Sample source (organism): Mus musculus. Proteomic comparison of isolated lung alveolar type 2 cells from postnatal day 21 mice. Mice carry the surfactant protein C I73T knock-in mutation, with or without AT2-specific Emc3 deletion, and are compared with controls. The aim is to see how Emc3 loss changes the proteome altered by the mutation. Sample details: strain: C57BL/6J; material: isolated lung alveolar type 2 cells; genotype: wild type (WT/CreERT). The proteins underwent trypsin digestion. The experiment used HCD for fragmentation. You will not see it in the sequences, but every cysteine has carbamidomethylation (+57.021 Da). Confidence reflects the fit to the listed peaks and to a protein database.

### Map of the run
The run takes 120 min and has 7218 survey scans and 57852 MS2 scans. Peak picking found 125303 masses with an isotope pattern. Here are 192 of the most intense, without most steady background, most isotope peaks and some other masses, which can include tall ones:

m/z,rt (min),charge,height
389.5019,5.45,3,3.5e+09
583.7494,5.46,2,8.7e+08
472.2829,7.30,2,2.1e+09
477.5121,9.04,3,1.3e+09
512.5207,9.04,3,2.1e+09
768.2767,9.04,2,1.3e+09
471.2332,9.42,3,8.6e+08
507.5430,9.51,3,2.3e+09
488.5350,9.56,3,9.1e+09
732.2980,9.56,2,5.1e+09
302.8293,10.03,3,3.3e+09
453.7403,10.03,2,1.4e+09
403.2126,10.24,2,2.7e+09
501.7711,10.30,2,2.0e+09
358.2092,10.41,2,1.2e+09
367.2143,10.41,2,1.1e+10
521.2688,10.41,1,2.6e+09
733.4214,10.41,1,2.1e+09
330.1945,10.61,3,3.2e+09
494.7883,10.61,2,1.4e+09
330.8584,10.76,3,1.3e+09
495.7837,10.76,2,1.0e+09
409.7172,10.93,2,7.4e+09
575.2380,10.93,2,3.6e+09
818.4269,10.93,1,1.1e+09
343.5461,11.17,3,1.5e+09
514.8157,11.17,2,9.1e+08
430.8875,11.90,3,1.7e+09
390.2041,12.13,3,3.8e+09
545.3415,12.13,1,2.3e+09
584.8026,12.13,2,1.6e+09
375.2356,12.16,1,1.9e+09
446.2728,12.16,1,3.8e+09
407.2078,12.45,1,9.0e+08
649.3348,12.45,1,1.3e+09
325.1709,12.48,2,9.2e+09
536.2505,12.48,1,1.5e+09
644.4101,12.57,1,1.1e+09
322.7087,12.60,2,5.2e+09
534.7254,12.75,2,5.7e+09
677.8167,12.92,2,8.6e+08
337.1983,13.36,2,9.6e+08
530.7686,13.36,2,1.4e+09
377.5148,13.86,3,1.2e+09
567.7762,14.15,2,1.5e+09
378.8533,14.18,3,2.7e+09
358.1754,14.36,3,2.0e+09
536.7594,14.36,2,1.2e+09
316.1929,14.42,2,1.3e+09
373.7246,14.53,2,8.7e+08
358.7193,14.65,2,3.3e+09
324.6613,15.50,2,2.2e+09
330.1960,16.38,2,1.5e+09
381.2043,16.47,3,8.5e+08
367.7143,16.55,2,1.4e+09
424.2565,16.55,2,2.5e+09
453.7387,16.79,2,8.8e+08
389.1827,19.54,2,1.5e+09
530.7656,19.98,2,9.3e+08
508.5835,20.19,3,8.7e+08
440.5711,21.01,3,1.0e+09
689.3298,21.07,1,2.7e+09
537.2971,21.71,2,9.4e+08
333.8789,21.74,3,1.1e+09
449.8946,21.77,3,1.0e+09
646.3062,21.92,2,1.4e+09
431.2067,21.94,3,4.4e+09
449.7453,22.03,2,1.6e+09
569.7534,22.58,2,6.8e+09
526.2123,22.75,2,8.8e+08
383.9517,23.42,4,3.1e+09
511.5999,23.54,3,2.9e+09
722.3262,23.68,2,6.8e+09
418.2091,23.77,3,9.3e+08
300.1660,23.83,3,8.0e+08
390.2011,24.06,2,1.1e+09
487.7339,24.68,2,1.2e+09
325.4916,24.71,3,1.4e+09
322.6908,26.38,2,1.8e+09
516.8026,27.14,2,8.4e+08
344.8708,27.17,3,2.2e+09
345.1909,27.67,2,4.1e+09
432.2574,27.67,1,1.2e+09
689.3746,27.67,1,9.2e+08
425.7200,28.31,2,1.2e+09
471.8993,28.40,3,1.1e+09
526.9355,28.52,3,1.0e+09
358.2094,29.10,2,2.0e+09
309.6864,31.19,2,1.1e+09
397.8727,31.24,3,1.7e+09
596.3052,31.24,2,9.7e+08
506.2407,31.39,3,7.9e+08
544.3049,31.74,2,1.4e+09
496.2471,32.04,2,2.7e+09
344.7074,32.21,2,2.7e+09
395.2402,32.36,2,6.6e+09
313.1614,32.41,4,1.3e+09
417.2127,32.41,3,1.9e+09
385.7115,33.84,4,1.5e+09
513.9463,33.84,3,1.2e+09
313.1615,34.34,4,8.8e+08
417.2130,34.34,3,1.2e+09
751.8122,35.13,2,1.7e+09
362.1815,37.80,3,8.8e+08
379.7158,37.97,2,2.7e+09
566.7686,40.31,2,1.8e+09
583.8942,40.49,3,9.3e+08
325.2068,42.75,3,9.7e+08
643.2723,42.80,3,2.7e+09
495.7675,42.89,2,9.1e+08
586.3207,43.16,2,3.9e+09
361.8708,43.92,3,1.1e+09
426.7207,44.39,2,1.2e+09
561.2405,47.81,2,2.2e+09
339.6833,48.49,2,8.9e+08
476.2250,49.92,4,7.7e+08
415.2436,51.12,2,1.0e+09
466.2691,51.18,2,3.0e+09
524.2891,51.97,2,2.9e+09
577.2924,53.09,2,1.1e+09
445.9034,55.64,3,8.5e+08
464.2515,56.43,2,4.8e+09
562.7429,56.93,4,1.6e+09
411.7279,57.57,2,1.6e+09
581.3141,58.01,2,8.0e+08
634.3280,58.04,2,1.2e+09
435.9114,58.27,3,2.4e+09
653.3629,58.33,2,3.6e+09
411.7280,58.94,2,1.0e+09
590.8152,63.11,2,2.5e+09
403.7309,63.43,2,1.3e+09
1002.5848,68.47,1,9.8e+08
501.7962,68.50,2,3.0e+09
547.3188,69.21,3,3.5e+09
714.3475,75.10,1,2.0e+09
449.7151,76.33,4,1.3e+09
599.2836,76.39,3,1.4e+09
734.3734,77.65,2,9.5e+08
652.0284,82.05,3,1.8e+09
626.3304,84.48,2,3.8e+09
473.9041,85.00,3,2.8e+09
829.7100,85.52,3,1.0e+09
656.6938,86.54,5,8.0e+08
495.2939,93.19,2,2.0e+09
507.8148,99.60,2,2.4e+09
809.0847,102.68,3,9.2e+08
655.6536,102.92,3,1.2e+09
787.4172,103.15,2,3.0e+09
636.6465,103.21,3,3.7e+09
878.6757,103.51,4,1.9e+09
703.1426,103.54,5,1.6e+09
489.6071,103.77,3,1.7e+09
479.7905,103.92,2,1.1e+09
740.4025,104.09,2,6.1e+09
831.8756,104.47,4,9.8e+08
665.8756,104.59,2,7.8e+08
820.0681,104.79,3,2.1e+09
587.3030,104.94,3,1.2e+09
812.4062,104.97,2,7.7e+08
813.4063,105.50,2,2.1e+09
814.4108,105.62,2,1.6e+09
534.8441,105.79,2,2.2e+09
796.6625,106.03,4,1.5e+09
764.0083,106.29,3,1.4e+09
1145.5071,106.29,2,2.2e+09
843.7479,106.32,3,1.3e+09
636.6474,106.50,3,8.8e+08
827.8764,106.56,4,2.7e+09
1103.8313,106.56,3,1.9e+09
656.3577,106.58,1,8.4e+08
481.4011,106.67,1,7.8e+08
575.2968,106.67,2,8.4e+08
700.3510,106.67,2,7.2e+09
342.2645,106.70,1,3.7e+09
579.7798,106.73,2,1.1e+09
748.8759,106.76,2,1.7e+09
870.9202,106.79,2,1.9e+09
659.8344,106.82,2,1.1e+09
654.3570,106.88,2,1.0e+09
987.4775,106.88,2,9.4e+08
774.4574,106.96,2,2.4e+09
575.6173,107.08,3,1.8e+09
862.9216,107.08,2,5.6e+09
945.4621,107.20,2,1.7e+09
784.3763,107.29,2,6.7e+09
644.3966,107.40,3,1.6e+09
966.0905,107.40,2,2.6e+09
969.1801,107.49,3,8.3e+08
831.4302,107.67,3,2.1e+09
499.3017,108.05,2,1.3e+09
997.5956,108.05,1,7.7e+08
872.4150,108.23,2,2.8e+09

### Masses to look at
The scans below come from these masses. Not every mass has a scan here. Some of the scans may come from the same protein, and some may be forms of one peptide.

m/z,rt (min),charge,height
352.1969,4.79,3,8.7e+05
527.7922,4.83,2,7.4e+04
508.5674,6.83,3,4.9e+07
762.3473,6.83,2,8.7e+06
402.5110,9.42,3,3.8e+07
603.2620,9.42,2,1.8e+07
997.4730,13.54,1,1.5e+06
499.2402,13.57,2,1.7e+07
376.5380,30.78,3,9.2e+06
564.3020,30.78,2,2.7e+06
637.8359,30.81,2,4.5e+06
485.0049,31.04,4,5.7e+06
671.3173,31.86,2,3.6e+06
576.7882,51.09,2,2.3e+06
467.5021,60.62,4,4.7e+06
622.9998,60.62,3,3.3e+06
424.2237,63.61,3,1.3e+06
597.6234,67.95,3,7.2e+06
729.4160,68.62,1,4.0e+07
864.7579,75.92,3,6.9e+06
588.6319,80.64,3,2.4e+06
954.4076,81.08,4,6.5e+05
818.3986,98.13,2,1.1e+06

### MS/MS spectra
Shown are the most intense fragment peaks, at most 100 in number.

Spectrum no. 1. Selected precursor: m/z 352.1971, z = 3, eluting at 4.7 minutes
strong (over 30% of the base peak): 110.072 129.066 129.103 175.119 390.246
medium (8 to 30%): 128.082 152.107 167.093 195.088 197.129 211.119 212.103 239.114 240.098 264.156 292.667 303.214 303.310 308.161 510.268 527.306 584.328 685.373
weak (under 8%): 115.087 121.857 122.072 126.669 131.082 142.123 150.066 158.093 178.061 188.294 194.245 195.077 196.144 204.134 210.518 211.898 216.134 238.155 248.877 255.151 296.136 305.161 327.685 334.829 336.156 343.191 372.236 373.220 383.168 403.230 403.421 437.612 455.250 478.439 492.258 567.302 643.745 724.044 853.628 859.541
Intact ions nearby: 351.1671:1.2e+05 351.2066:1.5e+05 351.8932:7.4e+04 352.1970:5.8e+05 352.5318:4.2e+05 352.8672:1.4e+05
Explained peaks:
| m/z | ion |
|---|---|
| 110.072 | imm(H) |
| 158.093 | y1-NH3 |
| 167.093 | internal GH-CO |
| 175.119 | y1 |
| 195.088 | internal GH |
| 216.134 | internal SK |
| 239.114 | b2-H2O |
| 240.098 | b2-NH3 |
| 255.151 | y4-H2O++ |
| 264.156 | y4++ |
| 292.667 | y5++ |
| 296.136 | internal TGH |
| 303.214 | y2 |
| 343.191 | y6++ |
| 372.236 | y3-H2O |
| 373.220 | y3-NH3 |
| 383.168 | internal TGHS |
| 390.246 | y3 |
| 455.250 | y8-NH3++ |
| 510.268 | b5-H2O |
| 527.306 | y4 |
| 567.302 | y5-NH3 |
| 584.328 | y5 |
| 685.373 | y6 |
Proposed sequence: QQLTGHSKR (almost certain, 99%)
From: Talin-1 (Tln1, P26039)

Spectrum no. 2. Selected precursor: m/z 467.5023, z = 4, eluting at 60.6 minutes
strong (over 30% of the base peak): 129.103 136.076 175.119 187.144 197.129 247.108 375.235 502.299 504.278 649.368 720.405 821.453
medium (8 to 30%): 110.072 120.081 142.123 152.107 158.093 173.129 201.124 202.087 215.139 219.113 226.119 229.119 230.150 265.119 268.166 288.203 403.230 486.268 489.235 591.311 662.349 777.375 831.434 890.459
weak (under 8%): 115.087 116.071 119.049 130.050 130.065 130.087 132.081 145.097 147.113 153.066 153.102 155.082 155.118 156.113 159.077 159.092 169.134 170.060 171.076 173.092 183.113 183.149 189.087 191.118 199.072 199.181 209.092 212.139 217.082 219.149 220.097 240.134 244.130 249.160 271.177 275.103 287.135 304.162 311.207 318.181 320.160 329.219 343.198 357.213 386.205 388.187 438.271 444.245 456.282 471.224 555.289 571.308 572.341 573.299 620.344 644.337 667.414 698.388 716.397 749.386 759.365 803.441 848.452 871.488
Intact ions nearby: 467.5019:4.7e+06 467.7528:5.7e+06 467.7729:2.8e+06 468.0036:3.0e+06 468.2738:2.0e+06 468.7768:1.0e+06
Explained peaks:
| m/z | ion |
|---|---|
| 136.076 | imm(Y) |
| 158.093 | y1-NH3 |
| 175.119 | y1 |
| 244.130 | y4-NH3++ |
| 265.119 | a2 |
| 271.177 | y2-NH3 |
| 275.103 | b2-H2O |
| 288.203 | y2 |
| 311.207 | internal TKV-H2O |
| 329.219 | internal TKV |
| 343.198 | internal KVD |
| 357.213 | internal DKL |
| 375.235 | y3 |
| 388.187 | b3-H2O |
| 444.245 | internal TKVD |
| 456.282 | internal VDKL |
| 486.268 | y4-H2O |
| 489.235 | b4-H2O |
| 504.278 | y4 |
| 573.299 | y5-H2O |
| 591.311 | y5 |
| 644.337 | y6-H2O |
| 662.349 | y6 |
| 716.397 | b6-H2O |
| 759.365 | y7-H2O |
| 777.375 | y7 |
| 831.434 | b7-H2O |
| 890.459 | y8 |
Proposed sequence: EYLTKVDKLDASESLR (almost certain, 99%)
From: Clathrin heavy chain 1 (Cltc, Q68FD5)
Another precursor seems to contribute: ITAFVVER, charge 2, m/z 467.77; its peaks: b2 215.139, y2 304.162, y3 403.230, y4 502.299, y5 649.368, y6 720.405, y7 821.453

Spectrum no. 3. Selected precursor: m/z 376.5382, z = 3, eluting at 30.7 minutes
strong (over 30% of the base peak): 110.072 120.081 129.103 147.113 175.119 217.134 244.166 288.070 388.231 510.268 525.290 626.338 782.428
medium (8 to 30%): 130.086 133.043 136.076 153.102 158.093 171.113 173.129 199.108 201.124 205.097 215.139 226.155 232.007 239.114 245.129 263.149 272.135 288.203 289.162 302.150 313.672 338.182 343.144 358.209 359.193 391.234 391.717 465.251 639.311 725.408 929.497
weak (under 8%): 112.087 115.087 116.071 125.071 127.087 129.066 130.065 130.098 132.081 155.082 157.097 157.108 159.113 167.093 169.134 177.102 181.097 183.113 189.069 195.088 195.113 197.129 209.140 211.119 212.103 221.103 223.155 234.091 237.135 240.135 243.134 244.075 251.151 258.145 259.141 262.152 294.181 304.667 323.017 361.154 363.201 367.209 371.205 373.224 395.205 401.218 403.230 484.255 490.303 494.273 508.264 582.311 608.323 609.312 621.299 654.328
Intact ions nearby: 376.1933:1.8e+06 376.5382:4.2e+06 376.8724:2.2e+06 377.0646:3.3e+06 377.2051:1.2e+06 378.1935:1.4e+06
Explained peaks:
| m/z | ion |
|---|---|
| 110.072 | imm(H) |
| 112.087 | imm(R-NH3) |
| 120.081 | imm(F) |
| 129.103 | internal GV-CO |
| 157.097 | internal GV |
| 157.108 | y1-H2O |
| 158.093 | y1-NH3 |
| 171.113 | a2 |
| 173.129 | internal VT-CO |
| 175.119 | y1 |
| 177.102 | internal FG-CO |
| 181.097 | b2-H2O |
| 183.113 | internal VT-H2O |
| 199.108 | b2 |
| 201.124 | internal VT |
| 205.097 | internal FG |
| 209.140 | internal HV-CO |
| 211.119 | internal TH-CO |
| 217.134 | internal PF-CO |
| 221.103 | internal TH-H2O |
| 237.135 | internal HV |
| 239.114 | internal TH |
| 240.135 | internal GVT-H2O |
| 245.129 | internal PF |
| 258.145 | internal GVT |
| 263.149 | y4++ |
| 272.135 | y2-NH3 |
| 289.162 | y2 |
| 302.150 | internal PFG |
| 304.667 | y5-H2O++ |
| 313.672 | y5++ |
| 338.182 | internal VTH |
| 371.205 | y3-NH3 |
| 388.231 | y3 |
| 391.717 | y7++ |
| 395.205 | internal GVTH |
| 401.218 | internal PFGV |
| 465.251 | y8++ |
| 484.255 | b5-H2O |
| 508.264 | y4-NH3 |
| 525.290 | y4 |
| 608.323 | y5-H2O |
| 609.312 | y5-NH3 |
| 626.338 | y5 |
| 725.408 | y6 |
| 782.428 | y7 |
| 929.497 | y8 |
Proposed sequence: TPFGVTHVNR (almost certain, 99%)
From: Radial spoke head protein 9 homolog (Rsph9, Q9D9V4)

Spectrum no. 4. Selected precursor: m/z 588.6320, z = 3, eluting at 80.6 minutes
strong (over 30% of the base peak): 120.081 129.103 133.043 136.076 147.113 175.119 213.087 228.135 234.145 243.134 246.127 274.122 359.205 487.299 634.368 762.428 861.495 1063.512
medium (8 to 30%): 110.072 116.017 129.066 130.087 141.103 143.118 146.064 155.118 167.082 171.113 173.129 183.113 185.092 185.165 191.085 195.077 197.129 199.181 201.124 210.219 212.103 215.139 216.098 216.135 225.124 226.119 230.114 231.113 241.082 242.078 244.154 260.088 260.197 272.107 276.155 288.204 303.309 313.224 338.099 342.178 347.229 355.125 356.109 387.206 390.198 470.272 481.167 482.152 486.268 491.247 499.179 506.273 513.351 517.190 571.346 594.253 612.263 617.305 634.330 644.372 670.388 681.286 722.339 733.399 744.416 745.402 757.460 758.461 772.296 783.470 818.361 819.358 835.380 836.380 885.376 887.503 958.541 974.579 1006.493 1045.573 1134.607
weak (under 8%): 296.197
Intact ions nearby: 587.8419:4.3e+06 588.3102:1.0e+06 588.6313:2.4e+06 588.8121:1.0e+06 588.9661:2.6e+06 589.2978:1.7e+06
Explained peaks:
| m/z | ion |
|---|---|
| 120.081 | imm(F) |
| 129.103 | y1-H2O |
| 130.087 | y1-NH3 |
| 133.043 | imm(C(cam)) |
| 147.113 | y1 |
| 230.114 | a2 |
| 241.082 | b2-NH3 |
| 242.078 | internal DGS-H2O |
| 244.154 | y4++ |
| 260.088 | internal DGS |
| 355.125 | b3-H2O |
| 356.109 | b3-NH3 |
| 387.206 | internal LCL |
| 470.272 | y4-NH3 |
| 487.299 | y4 |
| 499.179 | b5-H2O |
| 517.190 | b5 |
| 612.263 | b6-H2O |
| 634.368 | y5 |
| 744.416 | y6-H2O |
| 745.402 | y6-NH3 |
| 762.428 | y6 |
| 772.296 | b7-H2O |
| 861.495 | y7 |
| 885.376 | b8-H2O |
| 974.579 | y8 |
| 1134.607 | y9 |
Proposed sequence: QEDGSLCLVQFPSRK (almost certain, 98%)
From: Signal recognition particle 19 kDa protein (Srp19, Q9D104)

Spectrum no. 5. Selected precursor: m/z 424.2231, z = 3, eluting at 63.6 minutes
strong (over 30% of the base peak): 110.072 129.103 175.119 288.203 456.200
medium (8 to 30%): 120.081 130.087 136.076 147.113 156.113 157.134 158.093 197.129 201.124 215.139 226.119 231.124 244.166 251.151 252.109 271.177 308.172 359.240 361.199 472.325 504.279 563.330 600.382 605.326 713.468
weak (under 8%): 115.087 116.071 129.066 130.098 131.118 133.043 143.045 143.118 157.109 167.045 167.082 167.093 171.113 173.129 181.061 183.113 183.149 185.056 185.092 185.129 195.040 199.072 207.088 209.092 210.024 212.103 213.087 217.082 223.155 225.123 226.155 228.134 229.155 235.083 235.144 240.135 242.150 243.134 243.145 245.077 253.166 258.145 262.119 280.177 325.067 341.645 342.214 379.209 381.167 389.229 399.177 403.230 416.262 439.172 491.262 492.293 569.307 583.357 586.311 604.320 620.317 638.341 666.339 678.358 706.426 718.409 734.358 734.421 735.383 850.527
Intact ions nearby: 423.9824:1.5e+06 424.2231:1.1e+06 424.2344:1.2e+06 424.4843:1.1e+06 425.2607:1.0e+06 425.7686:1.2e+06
Explained peaks:
| m/z | ion |
|---|---|
| 110.072 | imm(H) |
| 120.081 | imm(F) |
| 157.109 | y1-H2O |
| 158.093 | y1-NH3 |
| 175.119 | y1 |
| 197.129 | internal IT-H2O |
| 199.072 | internal TD-H2O |
| 215.139 | internal IT |
| 217.082 | internal TD |
| 235.083 | b2-NH3 |
| 252.109 | b2 |
| 262.119 | internal NF |
| 271.177 | y2-NH3 |
| 288.203 | y2 |
| 381.167 | b3-H2O |
| 399.177 | b3 |
| 403.230 | y3 |
| 439.172 | b4-NH3 |
| 456.200 | b4 |
| 504.279 | y4 |
| 605.326 | y5 |
| 638.341 | a6 |
| 666.339 | b6 |
| 718.409 | y6 |
Proposed sequence: HNFGPITTDIR (almost certain, 99%)
From: Mitochondrial peptide methionine sulfoxide reductase (Msra, Q9D6Y7)

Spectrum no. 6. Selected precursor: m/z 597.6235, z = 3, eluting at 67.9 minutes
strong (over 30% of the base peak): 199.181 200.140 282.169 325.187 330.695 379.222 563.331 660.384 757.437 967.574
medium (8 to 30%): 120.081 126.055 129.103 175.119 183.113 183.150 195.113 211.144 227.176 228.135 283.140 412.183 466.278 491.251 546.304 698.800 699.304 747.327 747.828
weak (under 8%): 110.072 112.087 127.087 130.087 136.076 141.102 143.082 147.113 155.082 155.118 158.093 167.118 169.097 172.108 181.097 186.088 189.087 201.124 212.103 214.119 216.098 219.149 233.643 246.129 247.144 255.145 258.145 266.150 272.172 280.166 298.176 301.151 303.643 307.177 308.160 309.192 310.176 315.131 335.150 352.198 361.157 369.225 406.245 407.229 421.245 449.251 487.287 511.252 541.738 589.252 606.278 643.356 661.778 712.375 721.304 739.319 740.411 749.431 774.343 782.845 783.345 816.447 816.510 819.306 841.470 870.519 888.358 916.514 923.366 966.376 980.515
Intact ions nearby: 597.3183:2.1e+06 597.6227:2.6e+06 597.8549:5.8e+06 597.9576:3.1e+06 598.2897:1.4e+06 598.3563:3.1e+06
Explained peaks:
| m/z | ion |
|---|---|
| 112.087 | imm(R-NH3) |
| 120.081 | imm(F) |
| 158.093 | y1-NH3 |
| 175.119 | y1 |
| 199.181 | a2 |
| 227.176 | b2 |
| 246.129 | y3++ |
| 303.643 | y4++ |
| 335.150 | y2 |
| 361.157 | y5++ |
| 491.251 | y3 |
| 541.738 | y8++ |
| 589.252 | y4-NH3 |
| 606.278 | y4 |
| 661.778 | y10-NH3++ |
| 698.800 | y11++ |
| 699.304 | y11++ iso1 |
| 721.304 | y5 |
| 747.327 | y12++ |
| 747.828 | y12++ iso1 |
| 782.845 | y13++ |
| 783.345 | y13++ iso1 |
| 819.306 | y6-NH3 |
| 966.376 | y7-NH3 |
Proposed sequence: LLAPGQEVFDDDRCR (almost certain, 99%)
From: Mucin-2 (Fcgbp, E9Q9C6)
Another precursor seems to contribute: NLPLPPPPPPR, charge 2, m/z 597.85; its peaks: b2 228.135, y2 272.172, b3 325.187, y3 369.225, y4 466.278, y5 563.331, y6 660.384, y7 757.437, y8 870.519, y9 967.574

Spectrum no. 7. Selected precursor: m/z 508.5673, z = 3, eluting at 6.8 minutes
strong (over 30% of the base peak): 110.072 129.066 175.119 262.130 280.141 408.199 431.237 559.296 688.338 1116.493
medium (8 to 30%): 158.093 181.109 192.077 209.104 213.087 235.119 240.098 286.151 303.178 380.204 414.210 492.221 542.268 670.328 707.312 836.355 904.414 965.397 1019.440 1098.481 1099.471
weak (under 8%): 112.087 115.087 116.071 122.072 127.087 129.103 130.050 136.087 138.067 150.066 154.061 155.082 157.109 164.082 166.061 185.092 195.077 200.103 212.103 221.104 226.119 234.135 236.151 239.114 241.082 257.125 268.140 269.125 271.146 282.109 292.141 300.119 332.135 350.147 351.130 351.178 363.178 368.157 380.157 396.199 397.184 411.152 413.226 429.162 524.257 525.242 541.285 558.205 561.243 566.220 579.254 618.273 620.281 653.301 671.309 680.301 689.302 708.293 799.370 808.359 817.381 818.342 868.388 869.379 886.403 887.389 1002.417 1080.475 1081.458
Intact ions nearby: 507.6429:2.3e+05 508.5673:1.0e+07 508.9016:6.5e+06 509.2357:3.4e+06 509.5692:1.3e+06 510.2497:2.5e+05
Explained peaks:
| m/z | ion |
|---|---|
| 110.072 | imm(H) |
| 112.087 | imm(R-NH3) |
| 129.066 | b2 |
| 157.109 | y1-H2O |
| 158.093 | y1-NH3 |
| 175.119 | y1 |
| 181.109 | internal AH-CO |
| 185.092 | internal PD-CO |
| 200.103 | b3 |
| 209.104 | internal AH |
| 213.087 | internal PD |
| 235.119 | internal HP |
| 257.125 | internal QQ |
| 280.141 | internal AAH |
| 282.109 | internal PDS-H2O |
| 286.151 | y2-NH3 |
| 300.119 | internal PDS |
| 303.178 | y2 |
| 350.147 | internal HPD |
| 351.178 | internal AAAH |
| 380.204 | a5 |
| 408.199 | b5 |
| 413.226 | y3-H2O |
| 414.210 | y3-NH3 |
| 429.162 | internal PDSE |
| 431.237 | y3 |
| 541.285 | y4-H2O |
| 542.268 | y4-NH3 |
| 558.205 | internal PDSEE |
| 559.296 | y4 |
| 618.273 | y10-H2O++ |
| 620.281 | b7 |
| 670.328 | y5-H2O |
| 671.309 | y5-NH3 |
| 688.338 | y5 |
| 689.302 | b8-H2O |
| 707.312 | b8 |
| 799.370 | y6-H2O |
| 808.359 | a9 |
| 817.381 | y6 |
| 818.342 | b9-H2O |
| 836.355 | b9 |
| 886.403 | y7-H2O |
| 887.389 | y7-NH3 |
| 904.414 | y7 |
| 965.397 | b10 |
| 1002.417 | y8-NH3 |
| 1019.440 | y8 |
| 1098.481 | y9-H2O |
| 1099.471 | y9-NH3 |
| 1116.493 | y9 |
Proposed sequence: GAAAHPDSEEQQQR (almost certain, 99%)
From: Talin-1 (Tln1, P26039)

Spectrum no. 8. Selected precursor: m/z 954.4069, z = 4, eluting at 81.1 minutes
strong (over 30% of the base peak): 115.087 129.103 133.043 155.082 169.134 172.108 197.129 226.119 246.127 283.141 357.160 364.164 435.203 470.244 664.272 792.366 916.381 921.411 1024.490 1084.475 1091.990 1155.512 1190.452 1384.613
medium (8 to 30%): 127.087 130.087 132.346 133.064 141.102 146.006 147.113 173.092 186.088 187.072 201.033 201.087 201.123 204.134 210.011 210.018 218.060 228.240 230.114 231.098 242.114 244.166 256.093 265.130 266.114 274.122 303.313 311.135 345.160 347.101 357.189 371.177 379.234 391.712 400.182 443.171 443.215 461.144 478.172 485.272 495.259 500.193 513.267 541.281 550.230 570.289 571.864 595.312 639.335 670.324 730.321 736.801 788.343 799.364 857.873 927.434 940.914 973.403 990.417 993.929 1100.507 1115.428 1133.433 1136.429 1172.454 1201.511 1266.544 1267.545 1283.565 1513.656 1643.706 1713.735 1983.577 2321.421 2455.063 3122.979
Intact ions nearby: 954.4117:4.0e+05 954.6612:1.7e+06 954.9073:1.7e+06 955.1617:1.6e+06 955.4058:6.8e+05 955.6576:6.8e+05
Explained peaks:
| m/z | ion |
|---|---|
| 129.103 | y1-H2O |
| 130.087 | y1-NH3 |
| 133.043 | imm(C(cam)) |
| 141.102 | a2 |
| 147.113 | y1 |
| 204.134 | y2 |
| 226.119 | b3 |
| 242.114 | internal PGS |
| 283.141 | internal GPQ |
| 345.160 | internal CLA |
| 347.101 | internal CGE |
| 357.160 | internal CPV |
| 364.164 | y3 |
| 400.182 | b5 |
| 435.203 | y4 |
| 443.171 | internal CGPQ |
| 443.215 | internal LAEE |
| 461.144 | internal NDAC |
| 470.244 | internal PVCL |
| 485.272 | a6 |
| 495.259 | b6-H2O |
| 513.267 | b6 |
| 541.281 | internal PVCLA |
| 550.230 | y5 |
| 570.289 | b7 |
| 664.272 | y6 |
| 670.324 | internal PVCLAE |
| 730.321 | b8 |
| 792.366 | y7 |
| 916.381 | b10 |
| 921.411 | y8 |
| 973.403 | b11 |
| 993.929 | y17++ |
| 1084.475 | y9 |
| 1091.990 | y19++ |
| 1115.428 | b12-H2O |
| 1133.433 | b12 |
| 1155.512 | y10 |
| 1172.454 | b13-H2O |
| 1190.452 | b13 |
| 1266.544 | y11-NH3 |
| 1283.565 | y11 |
| 1384.613 | y12 |
| 1513.656 | y13 |
| 1713.735 | y15 |
Proposed sequence: APGSSLGCGEGCGPQGCPVCLAEETQAYEKNDACGK (highly likely, 95%)
From: Mucin-2 (Fcgbp, E9Q9C6)

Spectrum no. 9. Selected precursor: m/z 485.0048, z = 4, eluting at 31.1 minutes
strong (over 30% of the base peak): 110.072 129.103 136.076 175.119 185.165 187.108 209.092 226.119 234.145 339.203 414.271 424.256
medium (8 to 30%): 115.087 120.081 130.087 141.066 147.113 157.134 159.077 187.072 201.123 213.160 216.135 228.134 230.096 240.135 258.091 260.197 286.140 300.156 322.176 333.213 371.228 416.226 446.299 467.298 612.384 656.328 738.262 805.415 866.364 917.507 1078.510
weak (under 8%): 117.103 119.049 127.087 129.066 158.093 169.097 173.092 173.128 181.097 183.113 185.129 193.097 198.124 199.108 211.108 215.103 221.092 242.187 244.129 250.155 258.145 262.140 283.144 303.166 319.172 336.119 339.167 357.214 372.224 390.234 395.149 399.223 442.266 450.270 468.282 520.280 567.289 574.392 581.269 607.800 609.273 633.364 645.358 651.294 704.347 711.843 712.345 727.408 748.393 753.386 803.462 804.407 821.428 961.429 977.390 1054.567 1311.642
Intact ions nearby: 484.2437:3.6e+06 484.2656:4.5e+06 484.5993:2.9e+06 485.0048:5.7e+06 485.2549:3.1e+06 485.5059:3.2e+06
Explained peaks:
| m/z | ion |
|---|---|
| 110.072 | imm(H) |
| 129.103 | y1-H2O |
| 130.087 | y1-NH3 |
| 147.113 | y1 |
| 185.165 | a2 |
| 213.160 | b2 |
| 216.135 | y2-H2O |
| 234.145 | y2 |
| 286.140 | internal ADV |
| 300.156 | internal LAD |
| 333.213 | y3 |
| 357.214 | internal DKI |
| 371.228 | a4 |
| 395.149 | internal PCH |
| 399.223 | b4 |
| 446.299 | y4 |
| 574.392 | y5 |
| 607.800 | y10++ |
| 656.328 | y11++ |
| 711.843 | y12-NH3++ |
| 712.345 | y12-NH3++ iso1 |
| 738.262 | internal PCHNND |
| 803.462 | y7 |
| 917.507 | y8 |
| 1054.567 | y9 |
| 1311.642 | y11 |
Proposed sequence: VLADVQPCHNNDKIVSK (almost certain, 99%)
From: Mucin-2 (Fcgbp, E9Q9C6)

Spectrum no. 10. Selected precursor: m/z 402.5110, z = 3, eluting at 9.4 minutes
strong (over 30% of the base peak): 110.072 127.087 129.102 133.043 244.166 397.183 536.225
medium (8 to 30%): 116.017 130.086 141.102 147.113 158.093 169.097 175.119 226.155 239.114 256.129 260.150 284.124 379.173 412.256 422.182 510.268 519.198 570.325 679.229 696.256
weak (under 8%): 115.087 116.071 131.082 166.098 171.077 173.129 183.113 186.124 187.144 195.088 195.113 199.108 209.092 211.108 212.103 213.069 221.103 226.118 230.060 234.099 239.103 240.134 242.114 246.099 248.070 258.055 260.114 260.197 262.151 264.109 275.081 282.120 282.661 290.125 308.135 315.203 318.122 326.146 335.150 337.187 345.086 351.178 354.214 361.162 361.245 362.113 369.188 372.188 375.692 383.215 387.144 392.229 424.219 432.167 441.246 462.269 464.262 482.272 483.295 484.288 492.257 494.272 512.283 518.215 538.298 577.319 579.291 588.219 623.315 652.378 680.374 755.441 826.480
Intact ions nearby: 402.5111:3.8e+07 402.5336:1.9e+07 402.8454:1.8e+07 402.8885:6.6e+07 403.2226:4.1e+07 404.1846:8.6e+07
Explained peaks:
| m/z | ion |
|---|---|
| 110.072 | imm(H) |
| 133.043 | imm(C(cam)) |
| 158.093 | y1-NH3 |
| 175.119 | y1 |
| 221.103 | b2-H2O |
| 239.114 | b2 |
| 308.135 | b3-H2O |
| 318.122 | y2-NH3 |
| 326.146 | b3 |
| 335.150 | y2 |
| 362.113 | internal CNS |
| 369.188 | a4 |
| 379.173 | b4-H2O |
| 397.183 | b4 |
| 422.182 | y3 |
| 482.272 | a5 |
| 492.257 | b5-H2O |
| 510.268 | b5 |
| 518.215 | y4-H2O |
| 519.198 | y4-NH3 |
| 536.225 | y4 |
| 679.229 | y5-NH3 |
| 696.256 | y5 |
Proposed sequence: HTSALCNSCR (almost certain, 99%)
From: Talin-1 (Tln1, P26039)

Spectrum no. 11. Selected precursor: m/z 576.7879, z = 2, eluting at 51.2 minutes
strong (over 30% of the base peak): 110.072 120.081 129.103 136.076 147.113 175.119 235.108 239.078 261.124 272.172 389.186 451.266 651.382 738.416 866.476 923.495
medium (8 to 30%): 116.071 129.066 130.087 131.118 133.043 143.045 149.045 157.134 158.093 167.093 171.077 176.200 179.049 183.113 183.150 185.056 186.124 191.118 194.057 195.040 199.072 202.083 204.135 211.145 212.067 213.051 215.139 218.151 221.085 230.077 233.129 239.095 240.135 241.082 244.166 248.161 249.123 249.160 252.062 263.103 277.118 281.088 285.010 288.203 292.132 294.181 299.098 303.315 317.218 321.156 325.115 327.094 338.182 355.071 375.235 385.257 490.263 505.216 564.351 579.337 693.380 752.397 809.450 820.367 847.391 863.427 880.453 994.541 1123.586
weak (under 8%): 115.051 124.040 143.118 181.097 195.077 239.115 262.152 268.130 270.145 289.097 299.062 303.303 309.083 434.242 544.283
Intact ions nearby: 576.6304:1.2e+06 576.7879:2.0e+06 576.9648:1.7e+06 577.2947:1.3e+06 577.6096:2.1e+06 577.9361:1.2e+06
Explained peaks:
| m/z | ion |
|---|---|
| 136.076 | imm(Y) |
| 158.093 | y1-NH3 |
| 175.119 | y1 |
| 202.083 | a2 |
| 212.067 | b2-H2O |
| 213.051 | b2-NH3 |
| 230.077 | b2 |
| 321.156 | y2-NH3 |
| 327.094 | b4-NH3 |
| 338.182 | y2 |
| 434.242 | y3-NH3 |
| 451.266 | y3 |
| 564.351 | y4 |
| 651.382 | y5 |
| 738.416 | y6 |
| 809.450 | y7 |
| 866.476 | y8 |
| 923.495 | y9 |
Proposed sequence: DNGGASSILYR (almost certain, 99%)
From: Beta-2-syntrophin (Sntb2, Q61235)

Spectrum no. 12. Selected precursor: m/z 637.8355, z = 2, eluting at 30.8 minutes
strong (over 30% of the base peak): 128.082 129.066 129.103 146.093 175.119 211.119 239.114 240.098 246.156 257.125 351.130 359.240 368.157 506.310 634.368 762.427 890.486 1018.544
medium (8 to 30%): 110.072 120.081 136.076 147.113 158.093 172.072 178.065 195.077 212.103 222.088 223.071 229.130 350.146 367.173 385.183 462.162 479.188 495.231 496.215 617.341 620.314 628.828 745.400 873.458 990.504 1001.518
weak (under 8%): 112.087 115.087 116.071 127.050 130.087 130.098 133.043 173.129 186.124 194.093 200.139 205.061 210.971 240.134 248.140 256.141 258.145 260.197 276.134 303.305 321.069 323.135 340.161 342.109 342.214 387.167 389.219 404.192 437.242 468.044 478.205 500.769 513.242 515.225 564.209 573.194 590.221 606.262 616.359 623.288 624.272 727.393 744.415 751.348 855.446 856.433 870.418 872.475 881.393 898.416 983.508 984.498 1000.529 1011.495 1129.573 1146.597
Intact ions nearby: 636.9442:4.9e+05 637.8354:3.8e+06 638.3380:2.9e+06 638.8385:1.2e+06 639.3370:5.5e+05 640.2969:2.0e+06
Explained peaks:
| m/z | ion |
|---|---|
| 112.087 | imm(R-NH3) |
| 120.081 | imm(F) |
| 158.093 | y1-NH3 |
| 175.119 | y1 |
| 229.130 | a2 |
| 239.114 | b2-H2O |
| 240.098 | b2-NH3 |
| 246.156 | y2 |
| 248.140 | internal QF-CO |
| 257.125 | b2 |
| 276.134 | internal QF |
| 342.214 | y3-NH3 |
| 359.240 | y3 |
| 367.173 | b3-H2O |
| 368.157 | b3-NH3 |
| 385.183 | b3 |
| 389.219 | internal QFL |
| 404.192 | internal QQF |
| 495.231 | b4-H2O |
| 496.215 | b4-NH3 |
| 506.310 | y4 |
| 513.242 | b4 |
| 617.341 | y5-NH3 |
| 623.288 | b5-H2O |
| 624.272 | b5-NH3 |
| 628.828 | prec-H2O++ |
| 634.368 | y5 |
| 745.400 | y6-NH3 |
| 751.348 | b6-H2O |
| 762.427 | y6 |
| 873.458 | y7-NH3 |
| 890.486 | y7 |
| 898.416 | b7-H2O |
| 1001.518 | y8-NH3 |
| 1011.495 | b8-H2O |
| 1018.544 | y8 |
| 1129.573 | y9-NH3 |
| 1146.597 | y9 |
Proposed sequence: QQQQQQFLAR (almost certain, 99%)
From: Golgi integral membrane protein 4 (Golim4, Q8BXA1)

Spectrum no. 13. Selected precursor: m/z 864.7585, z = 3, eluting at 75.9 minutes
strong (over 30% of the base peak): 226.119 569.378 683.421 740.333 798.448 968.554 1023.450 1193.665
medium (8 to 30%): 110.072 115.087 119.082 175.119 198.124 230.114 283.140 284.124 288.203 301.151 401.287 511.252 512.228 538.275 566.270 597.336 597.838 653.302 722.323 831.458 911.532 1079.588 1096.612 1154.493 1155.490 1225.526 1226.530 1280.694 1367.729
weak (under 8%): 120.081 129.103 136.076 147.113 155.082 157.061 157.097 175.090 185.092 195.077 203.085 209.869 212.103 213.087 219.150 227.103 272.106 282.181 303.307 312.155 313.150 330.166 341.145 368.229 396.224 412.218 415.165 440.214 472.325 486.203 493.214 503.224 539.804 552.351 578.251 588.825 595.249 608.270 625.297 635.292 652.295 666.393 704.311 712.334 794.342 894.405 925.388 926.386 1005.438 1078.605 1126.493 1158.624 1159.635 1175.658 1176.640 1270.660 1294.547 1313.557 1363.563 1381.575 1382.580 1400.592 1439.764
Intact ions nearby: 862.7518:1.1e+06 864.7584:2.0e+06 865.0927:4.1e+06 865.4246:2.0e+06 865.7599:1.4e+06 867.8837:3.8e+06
Explained peaks:
| m/z | ion |
|---|---|
| 110.072 | imm(H) |
| 155.082 | internal PG |
| 157.097 | internal SP-CO |
| 175.090 | internal MA-CO |
| 175.119 | y1 |
| 185.092 | internal SP |
| 198.124 | internal PQ-CO |
| 203.085 | internal MA |
| 212.103 | b2-H2O |
| 213.087 | b2-NH3 |
| 226.119 | internal PQ |
| 230.114 | b2 |
| 282.181 | internal PAL |
| 283.140 | b3-H2O |
| 284.124 | b3-NH3 |
| 288.203 | y2 |
| 301.151 | b3 |
| 313.150 | internal SPQ |
| 396.224 | internal PQGL |
| 401.287 | y3 |
| 415.165 | internal PGEM |
| 440.214 | internal LDNP |
| 472.325 | y4 |
| 486.203 | internal PGEMA |
| 503.224 | b10-H2O++ |
| 511.252 | internal PQGLD |
| 512.228 | b10++ |
| 538.275 | a5 |
| 539.804 | y10-H2O++ |
| 552.351 | y5-NH3 |
| 566.270 | b5 |
| 569.378 | y5 |
| 588.825 | y11-NH3++ |
| 597.336 | y11++ |
| 597.838 | y11++ iso1 |
| 625.297 | internal PQGLDN |
| 635.292 | b6-H2O |
| 653.302 | b6 |
| 666.393 | y6-NH3 |
| 683.421 | y6 |
| 712.334 | a7 |
| 722.323 | b7-H2O |
| 740.333 | b7 |
| 798.448 | y7 |
| 894.405 | b9 |
| 911.532 | y8 |
| 968.554 | y9 |
| 1005.438 | b10-H2O |
| 1023.450 | b10 |
| 1078.605 | y10-H2O |
| 1079.588 | y10-NH3 |
| 1096.612 | y10 |
| 1126.493 | a11 |
| 1154.493 | b11 |
| 1155.490 | b11 iso1 |
| 1175.658 | y11-H2O |
| 1176.640 | y11-NH3 |
| 1193.665 | y11 |
| 1225.526 | b12 |
| 1226.530 | b12 iso1 |
| 1280.694 | y12 |
| 1294.547 | b13-H2O |
| 1367.729 | y13 |
| 1381.575 | b14-H2O |
| 1382.580 | b14-H2O iso1 |
Proposed sequence: TQAQHSSPGEMASSPQGLDNPALLR (almost certain, 99%)
From: Protein DDI1 homolog 2 (Ddi2, A2ADY9)

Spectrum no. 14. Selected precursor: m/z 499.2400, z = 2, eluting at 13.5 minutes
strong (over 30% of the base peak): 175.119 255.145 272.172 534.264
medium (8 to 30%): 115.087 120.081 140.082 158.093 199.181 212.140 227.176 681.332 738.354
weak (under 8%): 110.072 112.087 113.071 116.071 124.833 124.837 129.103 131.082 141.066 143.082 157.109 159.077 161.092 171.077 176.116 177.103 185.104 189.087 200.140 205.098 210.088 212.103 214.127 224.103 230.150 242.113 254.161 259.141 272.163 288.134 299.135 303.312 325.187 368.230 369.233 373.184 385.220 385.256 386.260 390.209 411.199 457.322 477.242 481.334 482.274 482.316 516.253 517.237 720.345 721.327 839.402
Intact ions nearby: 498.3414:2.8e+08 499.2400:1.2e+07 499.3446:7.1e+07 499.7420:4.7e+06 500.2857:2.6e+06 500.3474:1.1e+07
Explained peaks:
| m/z | ion |
|---|---|
| 112.087 | imm(R-NH3) |
| 120.081 | imm(F) |
| 131.082 | a2 |
| 141.066 | b2-H2O |
| 157.109 | y1-H2O |
| 158.093 | y1-NH3 |
| 159.077 | b2 |
| 175.119 | y1 |
| 242.113 | b3-H2O |
| 259.141 | y2-NH3 |
| 299.135 | b4-H2O |
| 373.184 | y3-NH3 |
| 390.209 | y3 |
| 411.199 | y8-H2O++ |
| 477.242 | y4 |
| 516.253 | y5-H2O |
| 517.237 | y5-NH3 |
| 534.264 | y5 |
| 681.332 | y6 |
| 720.345 | y7-H2O |
| 721.327 | y7-NH3 |
| 738.354 | y7 |
| 839.402 | y8 |
Proposed sequence: ASTGFGSNTR (almost certain, 99%)
From: Claudin-18 (Cldn18, P56857)

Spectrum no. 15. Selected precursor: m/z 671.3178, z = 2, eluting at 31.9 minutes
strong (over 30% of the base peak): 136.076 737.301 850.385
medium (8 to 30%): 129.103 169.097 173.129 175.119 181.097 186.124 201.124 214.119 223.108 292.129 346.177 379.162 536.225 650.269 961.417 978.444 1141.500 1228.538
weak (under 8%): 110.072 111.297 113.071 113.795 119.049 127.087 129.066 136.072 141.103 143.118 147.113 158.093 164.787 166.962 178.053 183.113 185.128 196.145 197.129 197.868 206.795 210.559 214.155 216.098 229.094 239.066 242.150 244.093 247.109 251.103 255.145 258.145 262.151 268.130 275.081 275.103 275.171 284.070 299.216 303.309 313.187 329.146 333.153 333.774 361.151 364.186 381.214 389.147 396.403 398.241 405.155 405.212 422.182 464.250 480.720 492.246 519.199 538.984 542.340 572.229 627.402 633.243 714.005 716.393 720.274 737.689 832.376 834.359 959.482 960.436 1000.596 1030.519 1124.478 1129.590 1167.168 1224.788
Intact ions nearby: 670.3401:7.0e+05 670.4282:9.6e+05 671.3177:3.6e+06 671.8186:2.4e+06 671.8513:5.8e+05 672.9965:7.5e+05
Explained peaks:
| m/z | ion |
|---|---|
| 136.076 | imm(Y) |
| 158.093 | y1-NH3 |
| 173.129 | a2 |
| 175.119 | y1 |
| 183.113 | b2-H2O |
| 201.124 | b2 |
| 214.155 | internal QI-CO |
| 223.108 | internal SY-CO |
| 229.094 | internal NN |
| 242.150 | internal QI |
| 251.103 | internal SY |
| 262.151 | y2 |
| 275.081 | internal NC |
| 292.129 | internal YQ |
| 346.177 | b3-H2O |
| 361.151 | internal SYQ-H2O |
| 364.186 | b3 |
| 379.162 | internal SYQ |
| 405.155 | y3-NH3 |
| 405.212 | internal YQI |
| 422.182 | y3 |
| 464.250 | a4 |
| 480.720 | y8-H2O++ |
| 492.246 | b4 |
| 519.199 | y4-NH3 |
| 536.225 | y4 |
| 633.243 | y5-NH3 |
| 650.269 | y5 |
| 720.274 | y6-NH3 |
| 737.301 | y6 |
| 832.376 | y7-H2O |
| 850.385 | y7 |
| 960.436 | y8-H2O |
| 961.417 | y8-NH3 |
| 978.444 | y8 |
| 1124.478 | y9-NH3 |
| 1141.500 | y9 |
| 1228.538 | y10 |
Proposed sequence: ISYQISNNCSR (almost certain, 99%)
From: Protein Abitram (Abitram, Q80ZQ9)

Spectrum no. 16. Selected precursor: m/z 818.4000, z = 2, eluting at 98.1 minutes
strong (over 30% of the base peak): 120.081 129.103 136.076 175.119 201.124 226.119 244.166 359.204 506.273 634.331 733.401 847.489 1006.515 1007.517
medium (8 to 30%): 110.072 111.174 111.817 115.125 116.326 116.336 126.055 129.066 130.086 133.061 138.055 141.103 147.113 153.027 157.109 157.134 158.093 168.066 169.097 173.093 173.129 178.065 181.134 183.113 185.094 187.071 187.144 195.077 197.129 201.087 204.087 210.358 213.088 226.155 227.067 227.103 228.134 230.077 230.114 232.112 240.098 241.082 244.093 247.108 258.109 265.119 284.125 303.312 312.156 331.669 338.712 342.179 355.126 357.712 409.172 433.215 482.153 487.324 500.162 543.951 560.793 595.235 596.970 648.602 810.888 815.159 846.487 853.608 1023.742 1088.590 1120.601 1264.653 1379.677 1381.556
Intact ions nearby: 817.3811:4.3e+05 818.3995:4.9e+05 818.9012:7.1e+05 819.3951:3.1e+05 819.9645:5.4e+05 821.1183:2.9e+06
Against scan 4, the neutral mass is about 128.09 Da lighter. Shifted by that mass: scan 4's y4 to 359.204 (y3 here), y5 to 506.273 (y4 here), y6 to 634.331 (y5 here), y7 to 733.401 (y6 here), y8 to 846.487 (y7 here).
Explained peaks:
| m/z | ion |
|---|---|
| 120.081 | imm(F) |
| 157.109 | y1-H2O |
| 158.093 | y1-NH3 |
| 175.119 | y1 |
| 230.114 | a2 |
| 240.098 | b2-H2O |
| 241.082 | b2-NH3 |
| 258.109 | b2 |
| 342.179 | y3-NH3 |
| 355.126 | b3-H2O |
| 359.204 | y3 |
| 500.162 | b5-NH3 |
| 506.273 | y4 |
| 634.331 | y5 |
| 733.401 | y6 |
| 846.487 | y7 |
| 1006.515 | y8 |
Proposed sequence: QEDGSLCLVQFPSR (almost certain, 99%)
From: Signal recognition particle 19 kDa protein (Srp19, Q9D104)

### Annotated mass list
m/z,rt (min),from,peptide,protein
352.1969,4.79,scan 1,QQLTGHSKR,Tln1
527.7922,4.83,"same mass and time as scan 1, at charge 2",QQLTGHSKR,Tln1
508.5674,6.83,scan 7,GAAAHPDSEEQQQR,Tln1
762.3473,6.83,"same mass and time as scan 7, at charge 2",GAAAHPDSEEQQQR,Tln1
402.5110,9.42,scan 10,HTSALCNSCR,Tln1
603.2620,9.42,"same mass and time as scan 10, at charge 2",HTSALCNSCR,Tln1
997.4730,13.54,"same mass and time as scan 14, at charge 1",ASTGFGSNTR,Cldn18
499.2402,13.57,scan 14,ASTGFGSNTR,Cldn18
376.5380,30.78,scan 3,TPFGVTHVNR,Rsph9
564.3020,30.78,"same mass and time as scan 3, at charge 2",TPFGVTHVNR,Rsph9
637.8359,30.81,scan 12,QQQQQQFLAR,Golim4
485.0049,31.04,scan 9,VLADVQPCHNNDKIVSK,Fcgbp
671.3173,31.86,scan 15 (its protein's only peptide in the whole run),ISYQISNNCSR,Abitram (rests on one peptide)
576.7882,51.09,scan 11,DNGGASSILYR,Sntb2
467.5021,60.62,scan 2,EYLTKVDKLDASESLR,Cltc
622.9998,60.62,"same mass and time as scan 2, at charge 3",EYLTKVDKLDASESLR,Cltc
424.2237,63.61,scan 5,HNFGPITTDIR,Msra
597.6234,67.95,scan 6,LLAPGQEVFDDDRCR,Fcgbp
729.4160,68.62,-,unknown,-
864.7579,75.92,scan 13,TQAQHSSPGEMASSPQGLDNPALLR,Ddi2
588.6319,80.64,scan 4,QEDGSLCLVQFPSRK,Srp19
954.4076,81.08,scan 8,APGSSLGCGEGCGPQGCPVCLAEETQAYEKNDACGK,Fcgbp
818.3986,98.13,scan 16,QEDGSLCLVQFPSR,Srp19

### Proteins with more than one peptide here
- Scans 1, 7 and 10: 3 peptides of Talin-1 (Tln1, P26039). These scans cover residues 876-889, 1501-1510 and 2267-2275 of its 2541 residues.
- Scans 4 and 16: 2 peptides of Signal recognition particle 19 kDa protein (Srp19, Q9D104). These scans cover residues 88-102 of its 144 residues.
- Scans 6, 8 and 9: 3 peptides of Mucin-2 (Fcgbp, E9Q9C6). These scans cover residues 391-405, 2195-2230 and 2455-2471 of its 2583 residues.